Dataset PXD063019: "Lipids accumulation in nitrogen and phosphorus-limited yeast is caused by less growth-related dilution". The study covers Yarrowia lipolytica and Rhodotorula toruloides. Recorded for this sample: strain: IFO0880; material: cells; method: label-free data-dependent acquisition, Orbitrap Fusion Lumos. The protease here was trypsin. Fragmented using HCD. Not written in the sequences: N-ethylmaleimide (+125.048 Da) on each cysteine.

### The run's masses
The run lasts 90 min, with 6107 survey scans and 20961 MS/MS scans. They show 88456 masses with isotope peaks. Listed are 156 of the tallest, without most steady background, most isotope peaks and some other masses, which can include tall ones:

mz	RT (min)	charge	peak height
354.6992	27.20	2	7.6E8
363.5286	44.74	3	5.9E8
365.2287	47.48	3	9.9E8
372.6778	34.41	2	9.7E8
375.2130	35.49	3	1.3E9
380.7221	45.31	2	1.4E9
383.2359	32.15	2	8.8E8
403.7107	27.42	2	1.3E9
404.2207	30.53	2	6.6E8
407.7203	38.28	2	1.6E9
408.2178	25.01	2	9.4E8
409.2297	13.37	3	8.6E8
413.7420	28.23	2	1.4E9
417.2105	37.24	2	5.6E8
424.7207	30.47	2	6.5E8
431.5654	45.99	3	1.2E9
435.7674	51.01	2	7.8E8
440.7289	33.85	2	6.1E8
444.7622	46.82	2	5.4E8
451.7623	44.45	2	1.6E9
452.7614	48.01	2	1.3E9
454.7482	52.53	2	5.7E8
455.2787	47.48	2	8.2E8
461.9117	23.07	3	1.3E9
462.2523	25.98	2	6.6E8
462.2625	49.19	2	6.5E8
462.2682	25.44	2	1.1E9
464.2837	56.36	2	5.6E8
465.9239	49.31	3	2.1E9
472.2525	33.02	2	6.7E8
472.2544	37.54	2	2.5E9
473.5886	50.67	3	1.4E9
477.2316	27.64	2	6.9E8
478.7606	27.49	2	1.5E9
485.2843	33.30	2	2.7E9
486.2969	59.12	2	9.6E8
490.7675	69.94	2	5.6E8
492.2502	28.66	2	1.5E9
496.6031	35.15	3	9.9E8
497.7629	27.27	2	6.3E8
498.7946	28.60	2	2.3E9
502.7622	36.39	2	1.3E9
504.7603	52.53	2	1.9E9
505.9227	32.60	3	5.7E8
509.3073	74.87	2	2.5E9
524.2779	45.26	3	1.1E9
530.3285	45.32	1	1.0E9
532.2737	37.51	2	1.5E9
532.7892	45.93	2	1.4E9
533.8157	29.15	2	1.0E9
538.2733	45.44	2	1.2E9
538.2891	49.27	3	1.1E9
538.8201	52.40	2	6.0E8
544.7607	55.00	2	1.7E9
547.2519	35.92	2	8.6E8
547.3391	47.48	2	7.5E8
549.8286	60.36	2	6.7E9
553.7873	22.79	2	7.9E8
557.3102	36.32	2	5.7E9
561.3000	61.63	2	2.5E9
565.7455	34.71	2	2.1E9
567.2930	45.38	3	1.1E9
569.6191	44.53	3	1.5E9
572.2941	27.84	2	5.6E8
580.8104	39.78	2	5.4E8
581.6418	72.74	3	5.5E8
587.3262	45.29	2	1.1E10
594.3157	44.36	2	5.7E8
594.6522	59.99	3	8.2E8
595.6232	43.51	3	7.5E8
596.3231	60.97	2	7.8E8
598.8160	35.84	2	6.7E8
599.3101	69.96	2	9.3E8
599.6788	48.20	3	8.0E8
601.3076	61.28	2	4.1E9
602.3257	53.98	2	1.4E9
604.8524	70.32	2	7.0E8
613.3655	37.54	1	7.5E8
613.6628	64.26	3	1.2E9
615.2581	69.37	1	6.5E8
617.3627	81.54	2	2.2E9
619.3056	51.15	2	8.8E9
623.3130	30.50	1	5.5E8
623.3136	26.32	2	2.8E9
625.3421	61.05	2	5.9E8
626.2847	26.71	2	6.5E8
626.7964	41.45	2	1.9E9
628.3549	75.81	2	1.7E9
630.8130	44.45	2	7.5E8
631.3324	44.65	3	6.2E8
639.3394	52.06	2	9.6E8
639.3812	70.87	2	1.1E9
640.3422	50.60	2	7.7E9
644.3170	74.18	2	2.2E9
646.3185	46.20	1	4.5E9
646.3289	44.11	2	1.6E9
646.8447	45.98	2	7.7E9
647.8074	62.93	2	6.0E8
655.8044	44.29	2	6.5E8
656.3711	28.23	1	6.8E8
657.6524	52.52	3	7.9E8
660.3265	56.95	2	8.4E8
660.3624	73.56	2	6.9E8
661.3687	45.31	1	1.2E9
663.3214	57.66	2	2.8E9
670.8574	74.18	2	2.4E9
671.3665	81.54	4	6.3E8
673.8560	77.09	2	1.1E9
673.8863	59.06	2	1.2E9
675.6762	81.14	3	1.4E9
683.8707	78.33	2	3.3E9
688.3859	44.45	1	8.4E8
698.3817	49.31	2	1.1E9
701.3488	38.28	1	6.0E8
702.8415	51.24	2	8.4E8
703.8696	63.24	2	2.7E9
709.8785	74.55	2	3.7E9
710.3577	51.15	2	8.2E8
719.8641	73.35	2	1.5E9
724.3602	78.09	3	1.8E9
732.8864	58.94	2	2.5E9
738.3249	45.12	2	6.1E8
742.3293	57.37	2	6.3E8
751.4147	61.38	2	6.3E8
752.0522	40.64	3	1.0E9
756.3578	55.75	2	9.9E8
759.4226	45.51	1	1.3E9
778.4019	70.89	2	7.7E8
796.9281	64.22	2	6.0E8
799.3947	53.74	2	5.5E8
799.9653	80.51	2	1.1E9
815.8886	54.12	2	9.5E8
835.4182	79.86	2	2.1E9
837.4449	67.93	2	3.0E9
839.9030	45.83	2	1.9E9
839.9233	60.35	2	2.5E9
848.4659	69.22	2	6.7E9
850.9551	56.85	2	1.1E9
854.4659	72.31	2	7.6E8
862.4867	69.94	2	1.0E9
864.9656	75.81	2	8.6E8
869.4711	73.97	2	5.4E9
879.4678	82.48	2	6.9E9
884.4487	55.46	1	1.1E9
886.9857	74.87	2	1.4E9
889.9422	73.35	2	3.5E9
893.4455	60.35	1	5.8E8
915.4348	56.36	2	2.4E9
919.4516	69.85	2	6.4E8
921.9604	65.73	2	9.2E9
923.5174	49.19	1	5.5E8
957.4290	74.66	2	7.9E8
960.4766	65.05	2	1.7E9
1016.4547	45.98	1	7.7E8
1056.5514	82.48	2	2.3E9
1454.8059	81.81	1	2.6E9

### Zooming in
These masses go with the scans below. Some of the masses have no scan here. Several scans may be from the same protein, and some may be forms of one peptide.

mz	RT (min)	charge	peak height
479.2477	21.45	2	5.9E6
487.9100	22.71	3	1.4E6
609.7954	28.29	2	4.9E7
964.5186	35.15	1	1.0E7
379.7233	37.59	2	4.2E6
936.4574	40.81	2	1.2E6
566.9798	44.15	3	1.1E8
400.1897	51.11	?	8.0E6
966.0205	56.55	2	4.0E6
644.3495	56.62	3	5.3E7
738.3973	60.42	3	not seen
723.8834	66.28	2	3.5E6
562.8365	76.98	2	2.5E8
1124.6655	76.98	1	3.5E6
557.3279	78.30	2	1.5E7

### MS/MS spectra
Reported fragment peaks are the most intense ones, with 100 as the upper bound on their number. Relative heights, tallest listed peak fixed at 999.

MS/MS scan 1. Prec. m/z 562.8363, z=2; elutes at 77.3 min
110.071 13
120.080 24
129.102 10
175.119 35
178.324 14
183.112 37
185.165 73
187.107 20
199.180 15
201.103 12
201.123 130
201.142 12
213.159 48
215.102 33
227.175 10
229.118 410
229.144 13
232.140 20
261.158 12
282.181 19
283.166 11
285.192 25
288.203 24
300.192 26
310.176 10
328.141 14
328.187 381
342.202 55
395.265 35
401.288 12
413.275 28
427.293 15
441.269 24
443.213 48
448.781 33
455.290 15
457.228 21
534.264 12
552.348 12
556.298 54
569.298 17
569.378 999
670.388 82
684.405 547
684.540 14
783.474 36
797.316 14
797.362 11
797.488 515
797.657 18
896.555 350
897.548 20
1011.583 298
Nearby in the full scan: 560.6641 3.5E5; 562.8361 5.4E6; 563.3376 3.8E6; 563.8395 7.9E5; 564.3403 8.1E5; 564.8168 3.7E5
Proposed sequence: IDVLDPALLR (confidence 0.99)
Protein: 26S proteasome regulatory subunit 6A (RHTO0S_34e00474g, A0A061BK70)
Fragment matches:
y1: 175.12
int. VL-CO: 185.17
int. DV-CO: 187.11
int. LL-CO: 199.18
a2: 201.12
int. VL: 213.16
int. DV: 215.10
int. LL: 227.18
b2: 229.12
int. PAL: 282.18
y5++: 285.19
y2: 288.20
a3: 300.19
b3-H2O: 310.18
b3: 328.19
int. PALL: 395.27
y3: 401.29
a4: 413.28
b4: 441.27
int. DVLD: 443.21
y8++: 448.78
y5-NH3: 552.35
b5: 556.30
y5: 569.38
y6: 684.41
y7: 797.49
y8: 896.56
y9: 1011.58

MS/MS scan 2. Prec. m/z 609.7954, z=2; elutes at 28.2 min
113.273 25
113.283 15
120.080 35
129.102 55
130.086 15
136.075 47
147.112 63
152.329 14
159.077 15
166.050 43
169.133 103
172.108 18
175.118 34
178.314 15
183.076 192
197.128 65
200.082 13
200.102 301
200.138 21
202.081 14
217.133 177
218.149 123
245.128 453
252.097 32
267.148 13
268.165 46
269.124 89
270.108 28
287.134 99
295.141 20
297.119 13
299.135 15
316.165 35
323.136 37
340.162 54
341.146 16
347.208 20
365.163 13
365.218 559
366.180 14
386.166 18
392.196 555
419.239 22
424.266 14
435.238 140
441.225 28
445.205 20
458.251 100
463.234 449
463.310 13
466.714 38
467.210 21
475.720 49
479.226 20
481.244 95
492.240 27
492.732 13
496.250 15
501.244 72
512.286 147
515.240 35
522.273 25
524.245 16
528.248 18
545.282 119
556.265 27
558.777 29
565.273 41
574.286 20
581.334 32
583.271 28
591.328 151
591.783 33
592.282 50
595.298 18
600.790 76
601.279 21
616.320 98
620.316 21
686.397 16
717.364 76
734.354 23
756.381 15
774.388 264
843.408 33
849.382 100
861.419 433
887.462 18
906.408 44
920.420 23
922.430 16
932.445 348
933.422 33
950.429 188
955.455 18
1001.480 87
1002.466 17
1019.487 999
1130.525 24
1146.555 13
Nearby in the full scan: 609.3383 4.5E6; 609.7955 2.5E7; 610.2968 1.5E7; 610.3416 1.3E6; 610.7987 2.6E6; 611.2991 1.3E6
Proposed sequence: AQSASGTASPWR (confidence 0.99)
Protein: RHTO0S08e07800g1_1 (RHTO0S_08e07800g, A0A061B1V5)
Fragment matches:
int. SA: 159.08
a2: 172.11
y1: 175.12
b2-NH3: 183.08
b2: 200.10
b3-H2O: 269.12
b3-NH3: 270.11
b3: 287.13
b4-H2O: 340.16
b4-NH3: 341.15
y3-NH3: 441.23
b5: 445.21
y3: 458.25
y10-H2O++: 501.24
y4: 545.28
y11-H2O++: 565.27
precursor-H2O++: 600.79
precursor-NH3++: 601.28
y5: 616.32
y6: 717.36
y7-H2O: 756.38
y7: 774.39
y8-H2O: 843.41
y8: 861.42
y10-H2O: 1001.48
y10-NH3: 1002.47
y10: 1019.49
y11-NH3: 1130.53

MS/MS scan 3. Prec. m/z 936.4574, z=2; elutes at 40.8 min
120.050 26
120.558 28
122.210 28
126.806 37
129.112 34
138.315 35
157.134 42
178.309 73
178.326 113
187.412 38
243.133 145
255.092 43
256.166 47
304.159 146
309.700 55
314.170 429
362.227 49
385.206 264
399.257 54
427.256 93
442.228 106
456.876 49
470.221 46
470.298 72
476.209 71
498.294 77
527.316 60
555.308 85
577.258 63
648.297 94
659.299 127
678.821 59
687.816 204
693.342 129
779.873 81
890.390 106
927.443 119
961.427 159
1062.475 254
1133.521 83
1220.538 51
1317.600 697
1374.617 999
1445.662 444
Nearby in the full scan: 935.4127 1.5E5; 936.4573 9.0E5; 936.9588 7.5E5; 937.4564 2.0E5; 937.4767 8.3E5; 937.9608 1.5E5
Proposed sequence: IEALAGPSATANQATGDER (confidence 0.99)
Protein: BY PROTMAP: gi|472586593|gb|EMS24112.1| RecQ family helicase MusN [Rhodosporidium toruloides NP11] gi|647397998|emb|CDR41526.1| RHTO0S06e02674g1_1 [Rhodosporidium toruloides] (FGENESH: predicted gene_2.114, A0A0K3C5W2)
Fragment matches:
imm. R: 129.11
b2: 243.13
int. ALA: 256.17
y2: 304.16
b3: 314.17
int. EALA: 385.21
a4: 399.26
b4: 427.26
a5: 470.30
y4: 476.21
b5: 498.29
a6: 527.32
b6: 555.31
y5: 577.26
y6: 648.30
y13++: 659.30
y14-H2O++: 678.82
y14++: 687.82
y16++: 779.87
y8: 890.39
precursor-H2O++: 927.44
y9: 961.43
y10: 1062.48
y11: 1133.52
y12: 1220.54
y13: 1317.60
y14: 1374.62
y15: 1445.66

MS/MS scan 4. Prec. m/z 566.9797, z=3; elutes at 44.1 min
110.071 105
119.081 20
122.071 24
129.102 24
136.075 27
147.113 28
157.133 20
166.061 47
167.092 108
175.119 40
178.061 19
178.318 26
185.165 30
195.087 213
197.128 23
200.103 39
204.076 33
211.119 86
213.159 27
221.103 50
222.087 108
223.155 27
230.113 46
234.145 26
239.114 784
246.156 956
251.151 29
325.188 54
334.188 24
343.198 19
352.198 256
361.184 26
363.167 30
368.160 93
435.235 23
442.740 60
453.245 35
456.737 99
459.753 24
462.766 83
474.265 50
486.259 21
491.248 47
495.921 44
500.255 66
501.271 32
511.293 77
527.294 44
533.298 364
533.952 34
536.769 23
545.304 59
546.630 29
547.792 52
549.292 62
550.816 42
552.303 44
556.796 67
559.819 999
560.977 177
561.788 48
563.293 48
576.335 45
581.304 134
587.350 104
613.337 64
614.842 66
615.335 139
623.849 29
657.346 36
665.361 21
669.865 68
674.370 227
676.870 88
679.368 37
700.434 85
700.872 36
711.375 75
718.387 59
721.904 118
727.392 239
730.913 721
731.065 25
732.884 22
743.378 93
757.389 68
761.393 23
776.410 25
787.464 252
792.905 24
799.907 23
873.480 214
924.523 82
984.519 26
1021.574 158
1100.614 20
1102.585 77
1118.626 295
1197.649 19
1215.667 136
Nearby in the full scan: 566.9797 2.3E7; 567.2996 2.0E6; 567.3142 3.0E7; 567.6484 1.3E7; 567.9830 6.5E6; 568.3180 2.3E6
Proposed sequence: THLTQPPHSIILDAR (confidence 0.99)
Protein: FGENESH: predicted gene_8.424 protein (FGENESH: predicted gene_8.424, A0A0K3CIB7)
Fragment matches:
imm. H: 110.07
y1: 175.12
a2: 211.12
b2-H2O: 221.10
int. HL-CO: 223.16
int. TQ: 230.11
b2: 239.11
y2: 246.16
int. HL: 251.15
int. LTQ-H2O: 325.19
b3-H2O: 334.19
int. LTQ: 343.20
b3: 352.20
y3: 361.18
b4-H2O: 435.24
b4: 453.25
b8++: 456.74
y8++: 462.77
y4: 474.27
b9-H2O++: 491.25
b9++: 500.26
y9++: 511.29
y14+++: 533.30
b10-H2O++: 547.79
y10-H2O++: 550.82
b10++: 556.80
y10++: 559.82
precursor-H2O+++: 560.98
b5-H2O: 563.29
b5: 581.30
y5: 587.35
b11++: 613.34
y11-H2O++: 614.84
y11-NH3++: 615.34
y11++: 623.85
y12-H2O++: 665.36
y12++: 674.37
y6: 700.43
b13-H2O++: 718.39
y13-H2O++: 721.90
b13++: 727.39
y13++: 730.91
y7: 787.46
y8: 924.52
y9: 1021.57
y10-H2O: 1100.61
y10: 1118.63

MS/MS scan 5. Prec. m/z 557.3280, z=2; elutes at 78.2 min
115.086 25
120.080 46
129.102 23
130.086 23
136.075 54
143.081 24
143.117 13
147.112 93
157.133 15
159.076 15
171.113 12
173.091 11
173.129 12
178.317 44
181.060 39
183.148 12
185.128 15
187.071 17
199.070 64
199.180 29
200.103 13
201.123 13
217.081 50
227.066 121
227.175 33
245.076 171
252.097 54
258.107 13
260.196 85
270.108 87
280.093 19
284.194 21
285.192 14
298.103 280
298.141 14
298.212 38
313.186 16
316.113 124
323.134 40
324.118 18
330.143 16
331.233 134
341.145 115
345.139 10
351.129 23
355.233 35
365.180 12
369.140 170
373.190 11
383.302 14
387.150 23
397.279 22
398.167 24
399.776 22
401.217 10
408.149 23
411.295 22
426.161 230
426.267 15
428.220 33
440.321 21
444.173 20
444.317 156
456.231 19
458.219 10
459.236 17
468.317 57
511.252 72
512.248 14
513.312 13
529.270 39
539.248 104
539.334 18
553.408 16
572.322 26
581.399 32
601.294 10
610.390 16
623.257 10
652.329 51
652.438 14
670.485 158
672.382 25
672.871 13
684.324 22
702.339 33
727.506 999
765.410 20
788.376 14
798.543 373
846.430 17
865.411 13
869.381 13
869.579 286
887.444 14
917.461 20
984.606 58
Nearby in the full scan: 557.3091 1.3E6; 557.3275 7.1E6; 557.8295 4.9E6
Proposed sequence: EDAAGILLALK (confidence 0.99)
Protein: RHTO0S08e07800g1_1 (RHTO0S_08e07800g, A0A061B1V5)
Fragment matches:
int. AA-CO: 115.09
y1-H2O: 129.10
y1-NH3: 130.09
int. AA: 143.08
int. GI-CO: 143.12
y1: 147.11
int. LA-CO: 157.13
int. DA-CO: 159.08
int. GI: 171.11
int. LA: 185.13
int. DA: 187.07
int. IL-CO: 199.18
int. AAG: 200.10
a2: 217.08
b2-H2O: 227.07
int. IL: 227.18
b2: 245.08
int. DAA: 258.11
y2: 260.20
int. GIL: 284.19
b3-H2O: 298.10
int. LLA: 298.21
int. AAGI: 313.19
b3: 316.11
y3: 331.23
int. AGIL: 355.23
b4-H2O: 369.14
b4: 387.15
int. GILL: 397.28
y8++: 399.78
int. ILLA: 411.30
b5-H2O: 426.16
b5: 444.17
y4: 444.32
b6-H2O: 539.25
b7-H2O: 652.33
y6: 670.49
y7: 727.51
b8-H2O: 765.41
y8: 798.54
y9: 869.58
y10: 984.61

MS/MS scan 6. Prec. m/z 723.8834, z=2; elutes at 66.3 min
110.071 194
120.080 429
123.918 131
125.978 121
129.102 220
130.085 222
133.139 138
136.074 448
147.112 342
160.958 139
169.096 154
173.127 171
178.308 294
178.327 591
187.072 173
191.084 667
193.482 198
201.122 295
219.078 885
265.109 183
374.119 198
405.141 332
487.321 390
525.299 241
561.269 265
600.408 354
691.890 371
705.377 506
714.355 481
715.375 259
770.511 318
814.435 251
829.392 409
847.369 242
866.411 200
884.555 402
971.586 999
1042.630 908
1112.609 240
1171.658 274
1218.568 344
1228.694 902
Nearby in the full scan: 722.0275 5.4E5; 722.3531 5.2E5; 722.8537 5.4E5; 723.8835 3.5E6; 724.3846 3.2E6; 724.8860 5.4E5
Proposed sequence: M(ox)AGEASNGLIGALVK (confidence 0.99)
Protein: COP9 signalosome complex subunit 5 (FGENESH: predicted gene_10.162, A0A0K3CIH9)
Fragment matches:
y1-H2O: 129.10
y1-NH3: 130.09
y1: 147.11
int. GE: 187.07
a2: 191.08
b2: 219.08
b4: 405.14
y5: 487.32
y6: 600.41
precursor-NH3++: 715.38
y8: 770.51
b9: 847.37
y9: 884.56
y10: 971.59
y11: 1042.63
y12: 1171.66
y13: 1228.69

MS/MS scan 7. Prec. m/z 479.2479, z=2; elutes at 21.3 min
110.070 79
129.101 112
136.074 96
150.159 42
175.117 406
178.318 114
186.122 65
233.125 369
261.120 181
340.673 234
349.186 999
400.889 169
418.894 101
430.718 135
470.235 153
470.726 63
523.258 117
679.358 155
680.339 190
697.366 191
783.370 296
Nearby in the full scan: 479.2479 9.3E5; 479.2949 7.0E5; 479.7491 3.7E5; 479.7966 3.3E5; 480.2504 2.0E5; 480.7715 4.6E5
Proposed sequence: unidentified

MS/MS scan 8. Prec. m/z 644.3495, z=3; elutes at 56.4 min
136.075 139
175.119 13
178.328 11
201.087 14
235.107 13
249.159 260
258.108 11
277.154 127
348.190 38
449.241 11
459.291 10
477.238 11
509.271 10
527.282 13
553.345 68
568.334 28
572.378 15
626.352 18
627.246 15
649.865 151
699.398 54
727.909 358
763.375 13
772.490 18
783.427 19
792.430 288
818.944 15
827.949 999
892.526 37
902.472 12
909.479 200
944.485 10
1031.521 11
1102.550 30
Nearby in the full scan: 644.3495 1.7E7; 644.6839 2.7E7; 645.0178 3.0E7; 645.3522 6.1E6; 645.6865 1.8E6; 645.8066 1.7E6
Proposed sequence: LYAEGVYSRPIEPPIAR (confidence 0.99)
Protein: FGENESH: predicted gene_8.424 protein (FGENESH: predicted gene_8.424, A0A0K3CIB7)
Fragment matches:
imm. Y: 136.08
y1: 175.12
int. AE: 201.09
int. YA: 235.11
a2: 249.16
int. AEG: 258.11
b2: 277.15
b3: 348.19
a4: 449.24
b4: 477.24
y5: 553.35
y10++: 568.33
y11++: 649.87
y12++: 699.40
y13++: 727.91
y14-H2O++: 783.43
y14++: 792.43
y15-H2O++: 818.94
y15++: 827.95
y8: 892.53
y16++: 909.48
Probable co-eluting peptide: TRPLSTSSNSESILAQLK [z=3] - y4 459.29, y5 572.38, y7 772.49, b9 944.49

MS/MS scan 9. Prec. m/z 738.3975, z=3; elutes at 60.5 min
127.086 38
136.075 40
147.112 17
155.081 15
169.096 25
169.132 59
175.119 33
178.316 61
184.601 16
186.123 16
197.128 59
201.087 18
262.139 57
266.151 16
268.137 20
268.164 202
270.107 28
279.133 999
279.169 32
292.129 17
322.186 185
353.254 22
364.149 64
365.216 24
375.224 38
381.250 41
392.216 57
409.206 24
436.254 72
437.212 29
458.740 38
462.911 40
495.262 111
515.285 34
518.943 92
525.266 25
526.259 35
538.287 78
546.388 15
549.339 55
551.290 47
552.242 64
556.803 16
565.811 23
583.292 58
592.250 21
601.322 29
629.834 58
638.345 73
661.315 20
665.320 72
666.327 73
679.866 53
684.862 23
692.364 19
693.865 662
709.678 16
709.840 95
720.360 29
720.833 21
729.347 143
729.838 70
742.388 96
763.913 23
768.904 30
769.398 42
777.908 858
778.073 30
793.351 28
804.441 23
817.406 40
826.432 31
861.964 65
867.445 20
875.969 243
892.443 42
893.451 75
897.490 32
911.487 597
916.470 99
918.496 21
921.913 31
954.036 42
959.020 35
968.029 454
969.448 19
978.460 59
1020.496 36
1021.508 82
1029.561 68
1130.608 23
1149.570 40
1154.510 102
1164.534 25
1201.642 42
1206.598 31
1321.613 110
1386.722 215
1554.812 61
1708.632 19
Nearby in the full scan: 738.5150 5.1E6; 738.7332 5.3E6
Proposed sequence: RPNSQPHVITAGQPAPVALPY (confidence 0.99)
Protein: RHTO0S08e07800g1_1 (RHTO0S_08e07800g, A0A061B1V5)
Fragment matches:
imm. Y: 136.08
int. PA: 169.10
int. PV-CO: 169.13
int. PV: 197.13
int. PAP: 266.15
int. APV: 268.16
y2: 279.13
int. PAPV: 365.22
int. PVAL: 381.25
y3: 392.22
b7++: 409.21
int. PAPVA: 436.25
b8++: 458.74
b9++: 515.29
int. PAPVAL: 549.34
b10-H2O++: 556.80
b10++: 565.81
b5: 583.29
b11++: 601.32
b12++: 629.83
b13-H2O++: 684.86
b13++: 693.87
b14++: 742.39
b15-H2O++: 768.90
b15-NH3++: 769.40
b15++: 777.91
b7: 817.41
b16++: 826.43
b17++: 875.97
b18++: 911.49
b8: 916.47
b19-H2O++: 959.02
b19++: 968.03
b9: 1029.56
b10: 1130.61
b11: 1201.64
b13: 1386.72
b15: 1554.81

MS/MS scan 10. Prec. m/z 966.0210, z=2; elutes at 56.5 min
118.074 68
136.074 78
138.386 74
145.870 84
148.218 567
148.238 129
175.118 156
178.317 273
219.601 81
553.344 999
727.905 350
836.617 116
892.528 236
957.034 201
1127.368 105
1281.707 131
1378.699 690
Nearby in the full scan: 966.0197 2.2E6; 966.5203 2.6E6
The same neutral mass as scan 8, in a different charge state and at about the same time. The peaks in common include that scan's y1, y5, y8 and y13++.
Proposed sequence: LYAEGVYSRPIEPPIAR (confidence 0.90)
Protein: FGENESH: predicted gene_8.424 protein (FGENESH: predicted gene_8.424, A0A0K3CIB7)
Fragment matches:
imm. Y: 136.07
y1: 175.12
y5: 553.34
y13++: 727.91
y8: 892.53
precursor-H2O++: 957.03
y11-NH3: 1281.71
b12: 1378.70

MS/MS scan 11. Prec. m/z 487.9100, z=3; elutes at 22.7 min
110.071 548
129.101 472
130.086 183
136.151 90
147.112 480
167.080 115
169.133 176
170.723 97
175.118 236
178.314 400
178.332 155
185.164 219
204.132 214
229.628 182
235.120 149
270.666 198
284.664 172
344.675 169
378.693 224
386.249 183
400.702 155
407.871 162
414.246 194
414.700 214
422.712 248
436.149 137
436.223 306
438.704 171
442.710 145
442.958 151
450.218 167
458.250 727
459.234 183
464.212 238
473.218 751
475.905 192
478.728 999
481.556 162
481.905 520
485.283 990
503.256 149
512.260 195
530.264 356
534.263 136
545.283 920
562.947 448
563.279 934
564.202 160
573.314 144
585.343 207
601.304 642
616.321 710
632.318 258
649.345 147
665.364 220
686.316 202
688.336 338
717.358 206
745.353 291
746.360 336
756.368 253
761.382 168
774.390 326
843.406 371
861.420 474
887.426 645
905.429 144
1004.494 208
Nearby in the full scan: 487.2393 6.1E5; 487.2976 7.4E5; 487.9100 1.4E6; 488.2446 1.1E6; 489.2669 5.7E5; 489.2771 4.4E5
Against scan 2, the neutral mass is about 243.13 Da heavier. Recurring here: scan 2's y1, y3, y4, y5, y6, y7 and y8. Moved by the same mass: that scan's b3 to 530.26 (b5 here), b5 to 688.34 (b7 here).
Proposed sequence: SRAQSASGTASPWR (confidence 0.99)
Protein: RHTO0S08e07800g1_1 (RHTO0S_08e07800g, A0A061B1V5)
Fragment matches:
y1: 175.12
y3++: 229.63
b7++: 344.68
y7-H2O++: 378.69
b9-H2O++: 414.70
b10-H2O++: 450.22
y3: 458.25
b10++: 459.23
precursor-H2O+++: 481.91
b5-H2O: 512.26
b5: 530.26
y4: 545.28
b6: 601.30
y5: 616.32
b7: 688.34
y6: 717.36
b8: 745.35
y7-H2O: 756.37
y7: 774.39
y8-H2O: 843.41
y8: 861.42

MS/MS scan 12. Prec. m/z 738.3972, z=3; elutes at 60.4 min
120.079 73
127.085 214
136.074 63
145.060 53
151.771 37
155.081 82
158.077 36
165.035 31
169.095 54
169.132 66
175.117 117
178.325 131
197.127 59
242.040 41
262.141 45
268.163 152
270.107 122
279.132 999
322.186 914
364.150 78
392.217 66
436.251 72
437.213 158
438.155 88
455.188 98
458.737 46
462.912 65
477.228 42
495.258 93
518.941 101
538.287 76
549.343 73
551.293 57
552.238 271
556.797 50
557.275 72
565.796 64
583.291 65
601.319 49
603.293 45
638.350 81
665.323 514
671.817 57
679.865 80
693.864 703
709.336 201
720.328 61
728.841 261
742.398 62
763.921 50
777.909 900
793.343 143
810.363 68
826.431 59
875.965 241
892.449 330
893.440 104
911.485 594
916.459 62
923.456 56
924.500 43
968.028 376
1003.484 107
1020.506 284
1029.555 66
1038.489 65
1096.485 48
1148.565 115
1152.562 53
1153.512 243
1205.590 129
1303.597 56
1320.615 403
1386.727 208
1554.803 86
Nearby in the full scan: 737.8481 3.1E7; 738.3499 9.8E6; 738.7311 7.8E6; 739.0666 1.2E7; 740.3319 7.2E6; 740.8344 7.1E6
The same precursor as scan 9 and at about the same time. Shared peaks include scan 9's b15, b15++, b16++, b17++, b18++, b19++, y2 and y3.
Proposed sequence: RPNSQPHVITAGQPAPVALPY (confidence 0.99)
Protein: RHTO0S08e07800g1_1 (RHTO0S_08e07800g, A0A061B1V5)
Fragment matches:
imm. Y: 136.07
int. APV: 268.16
y2: 279.13
y3: 392.22
int. PAPVA: 436.25
b8++: 458.74
b10-H2O++: 556.80
b10++: 565.80
b5: 583.29
b11++: 601.32
b13++: 693.86
b14++: 742.40
b15++: 777.91
b16++: 826.43
b17++: 875.97
b18++: 911.49
b8: 916.46
b19++: 968.03
y20-NH3++: 1020.51
b9: 1029.56
b13: 1386.73
b15: 1554.80

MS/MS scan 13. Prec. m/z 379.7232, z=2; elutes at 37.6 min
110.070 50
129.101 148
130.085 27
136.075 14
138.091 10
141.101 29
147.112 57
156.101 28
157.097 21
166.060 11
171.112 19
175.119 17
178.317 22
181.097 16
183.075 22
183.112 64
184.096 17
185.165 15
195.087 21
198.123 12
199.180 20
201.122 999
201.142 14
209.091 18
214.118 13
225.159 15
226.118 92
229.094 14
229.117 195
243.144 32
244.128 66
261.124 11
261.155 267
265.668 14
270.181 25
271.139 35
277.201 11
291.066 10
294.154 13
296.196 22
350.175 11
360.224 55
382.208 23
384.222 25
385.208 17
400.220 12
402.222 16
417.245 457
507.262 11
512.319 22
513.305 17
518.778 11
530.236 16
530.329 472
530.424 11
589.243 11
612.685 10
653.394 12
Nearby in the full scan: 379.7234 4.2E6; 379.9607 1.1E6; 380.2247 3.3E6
Proposed sequence: DLIGVNK (confidence 0.98)
Protein: 26S proteasome regulatory subunit 6A (RHTO0S_34e00474g, A0A061BK70)
Fragment matches:
y1-H2O: 129.10
y1-NH3: 130.09
y1: 147.11
int. GV: 157.10
int. IG: 171.11
a2: 201.12
int. VN: 214.12
b2: 229.12
y2-H2O: 243.14
y2-NH3: 244.13
y2: 261.16
y5++: 265.67
int. IGV: 270.18
int. GVN: 271.14
y3: 360.22
int. IGVN: 384.22
y4-NH3: 400.22
y4: 417.25
y5-NH3: 513.31
y5: 530.33

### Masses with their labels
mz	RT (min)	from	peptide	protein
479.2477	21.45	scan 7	unknown	-
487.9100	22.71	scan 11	SRAQSASGTASPWR	RHTO0S08e07800g1_1 (A0A061B1V5)
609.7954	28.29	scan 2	AQSASGTASPWR	RHTO0S08e07800g1_1 (A0A061B1V5)
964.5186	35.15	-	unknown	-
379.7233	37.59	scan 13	DLIGVNK	26S proteasome regulatory subunit 6A (A0A061BK70)
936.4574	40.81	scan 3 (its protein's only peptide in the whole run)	IEALAGPSATANQATGDER	BY PROTMAP: gi|472586593|gb|EMS24112.1| RecQ family helicase MusN [Rhodosporidium toruloides NP11] gi|647397998|emb|CDR41526.1| RHTO0S06e02674g1_1 [Rhodosporidium toruloides] (A0A0K3C5W2) (rests on one peptide)
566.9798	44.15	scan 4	THLTQPPHSIILDAR	FGENESH: predicted gene_8.424 protein (A0A0K3CIB7)
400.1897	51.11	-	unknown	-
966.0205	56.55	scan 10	LYAEGVYSRPIEPPIAR	FGENESH: predicted gene_8.424 protein (A0A0K3CIB7)
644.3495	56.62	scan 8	LYAEGVYSRPIEPPIAR	FGENESH: predicted gene_8.424 protein (A0A0K3CIB7)
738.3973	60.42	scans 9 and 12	RPNSQPHVITAGQPAPVALPY	RHTO0S08e07800g1_1 (A0A061B1V5)
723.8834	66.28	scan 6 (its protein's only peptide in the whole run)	M(ox)AGEASNGLIGALVK	COP9 signalosome complex subunit 5 (A0A0K3CIH9) (rests on one peptide)
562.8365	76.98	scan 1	IDVLDPALLR	26S proteasome regulatory subunit 6A (A0A061BK70)
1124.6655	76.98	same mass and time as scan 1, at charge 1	IDVLDPALLR	26S proteasome regulatory subunit 6A (A0A061BK70)
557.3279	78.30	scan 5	EDAAGILLALK	RHTO0S08e07800g1_1 (A0A061B1V5)

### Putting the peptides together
- Scans 1 and 13: 2 peptides of 26S proteasome regulatory subunit 6A (RHTO0S_34e00474g, A0A061BK70). These scans cover residues 172-178 and 358-367 of its 462 residues.
- Scans 2, 5, 9, 11 and 12: 4 peptides of RHTO0S08e07800g1_1 (RHTO0S_08e07800g, A0A061B1V5). These scans cover residues 433-453, 522-532 and 587-600 of its 1055 residues.
- Scans 4, 8 and 10: 2 peptides of FGENESH: predicted gene_8.424 protein (FGENESH: predicted gene_8.424, A0A0K3CIB7). These scans cover residues 125-139 and 408-424 of its 433 residues.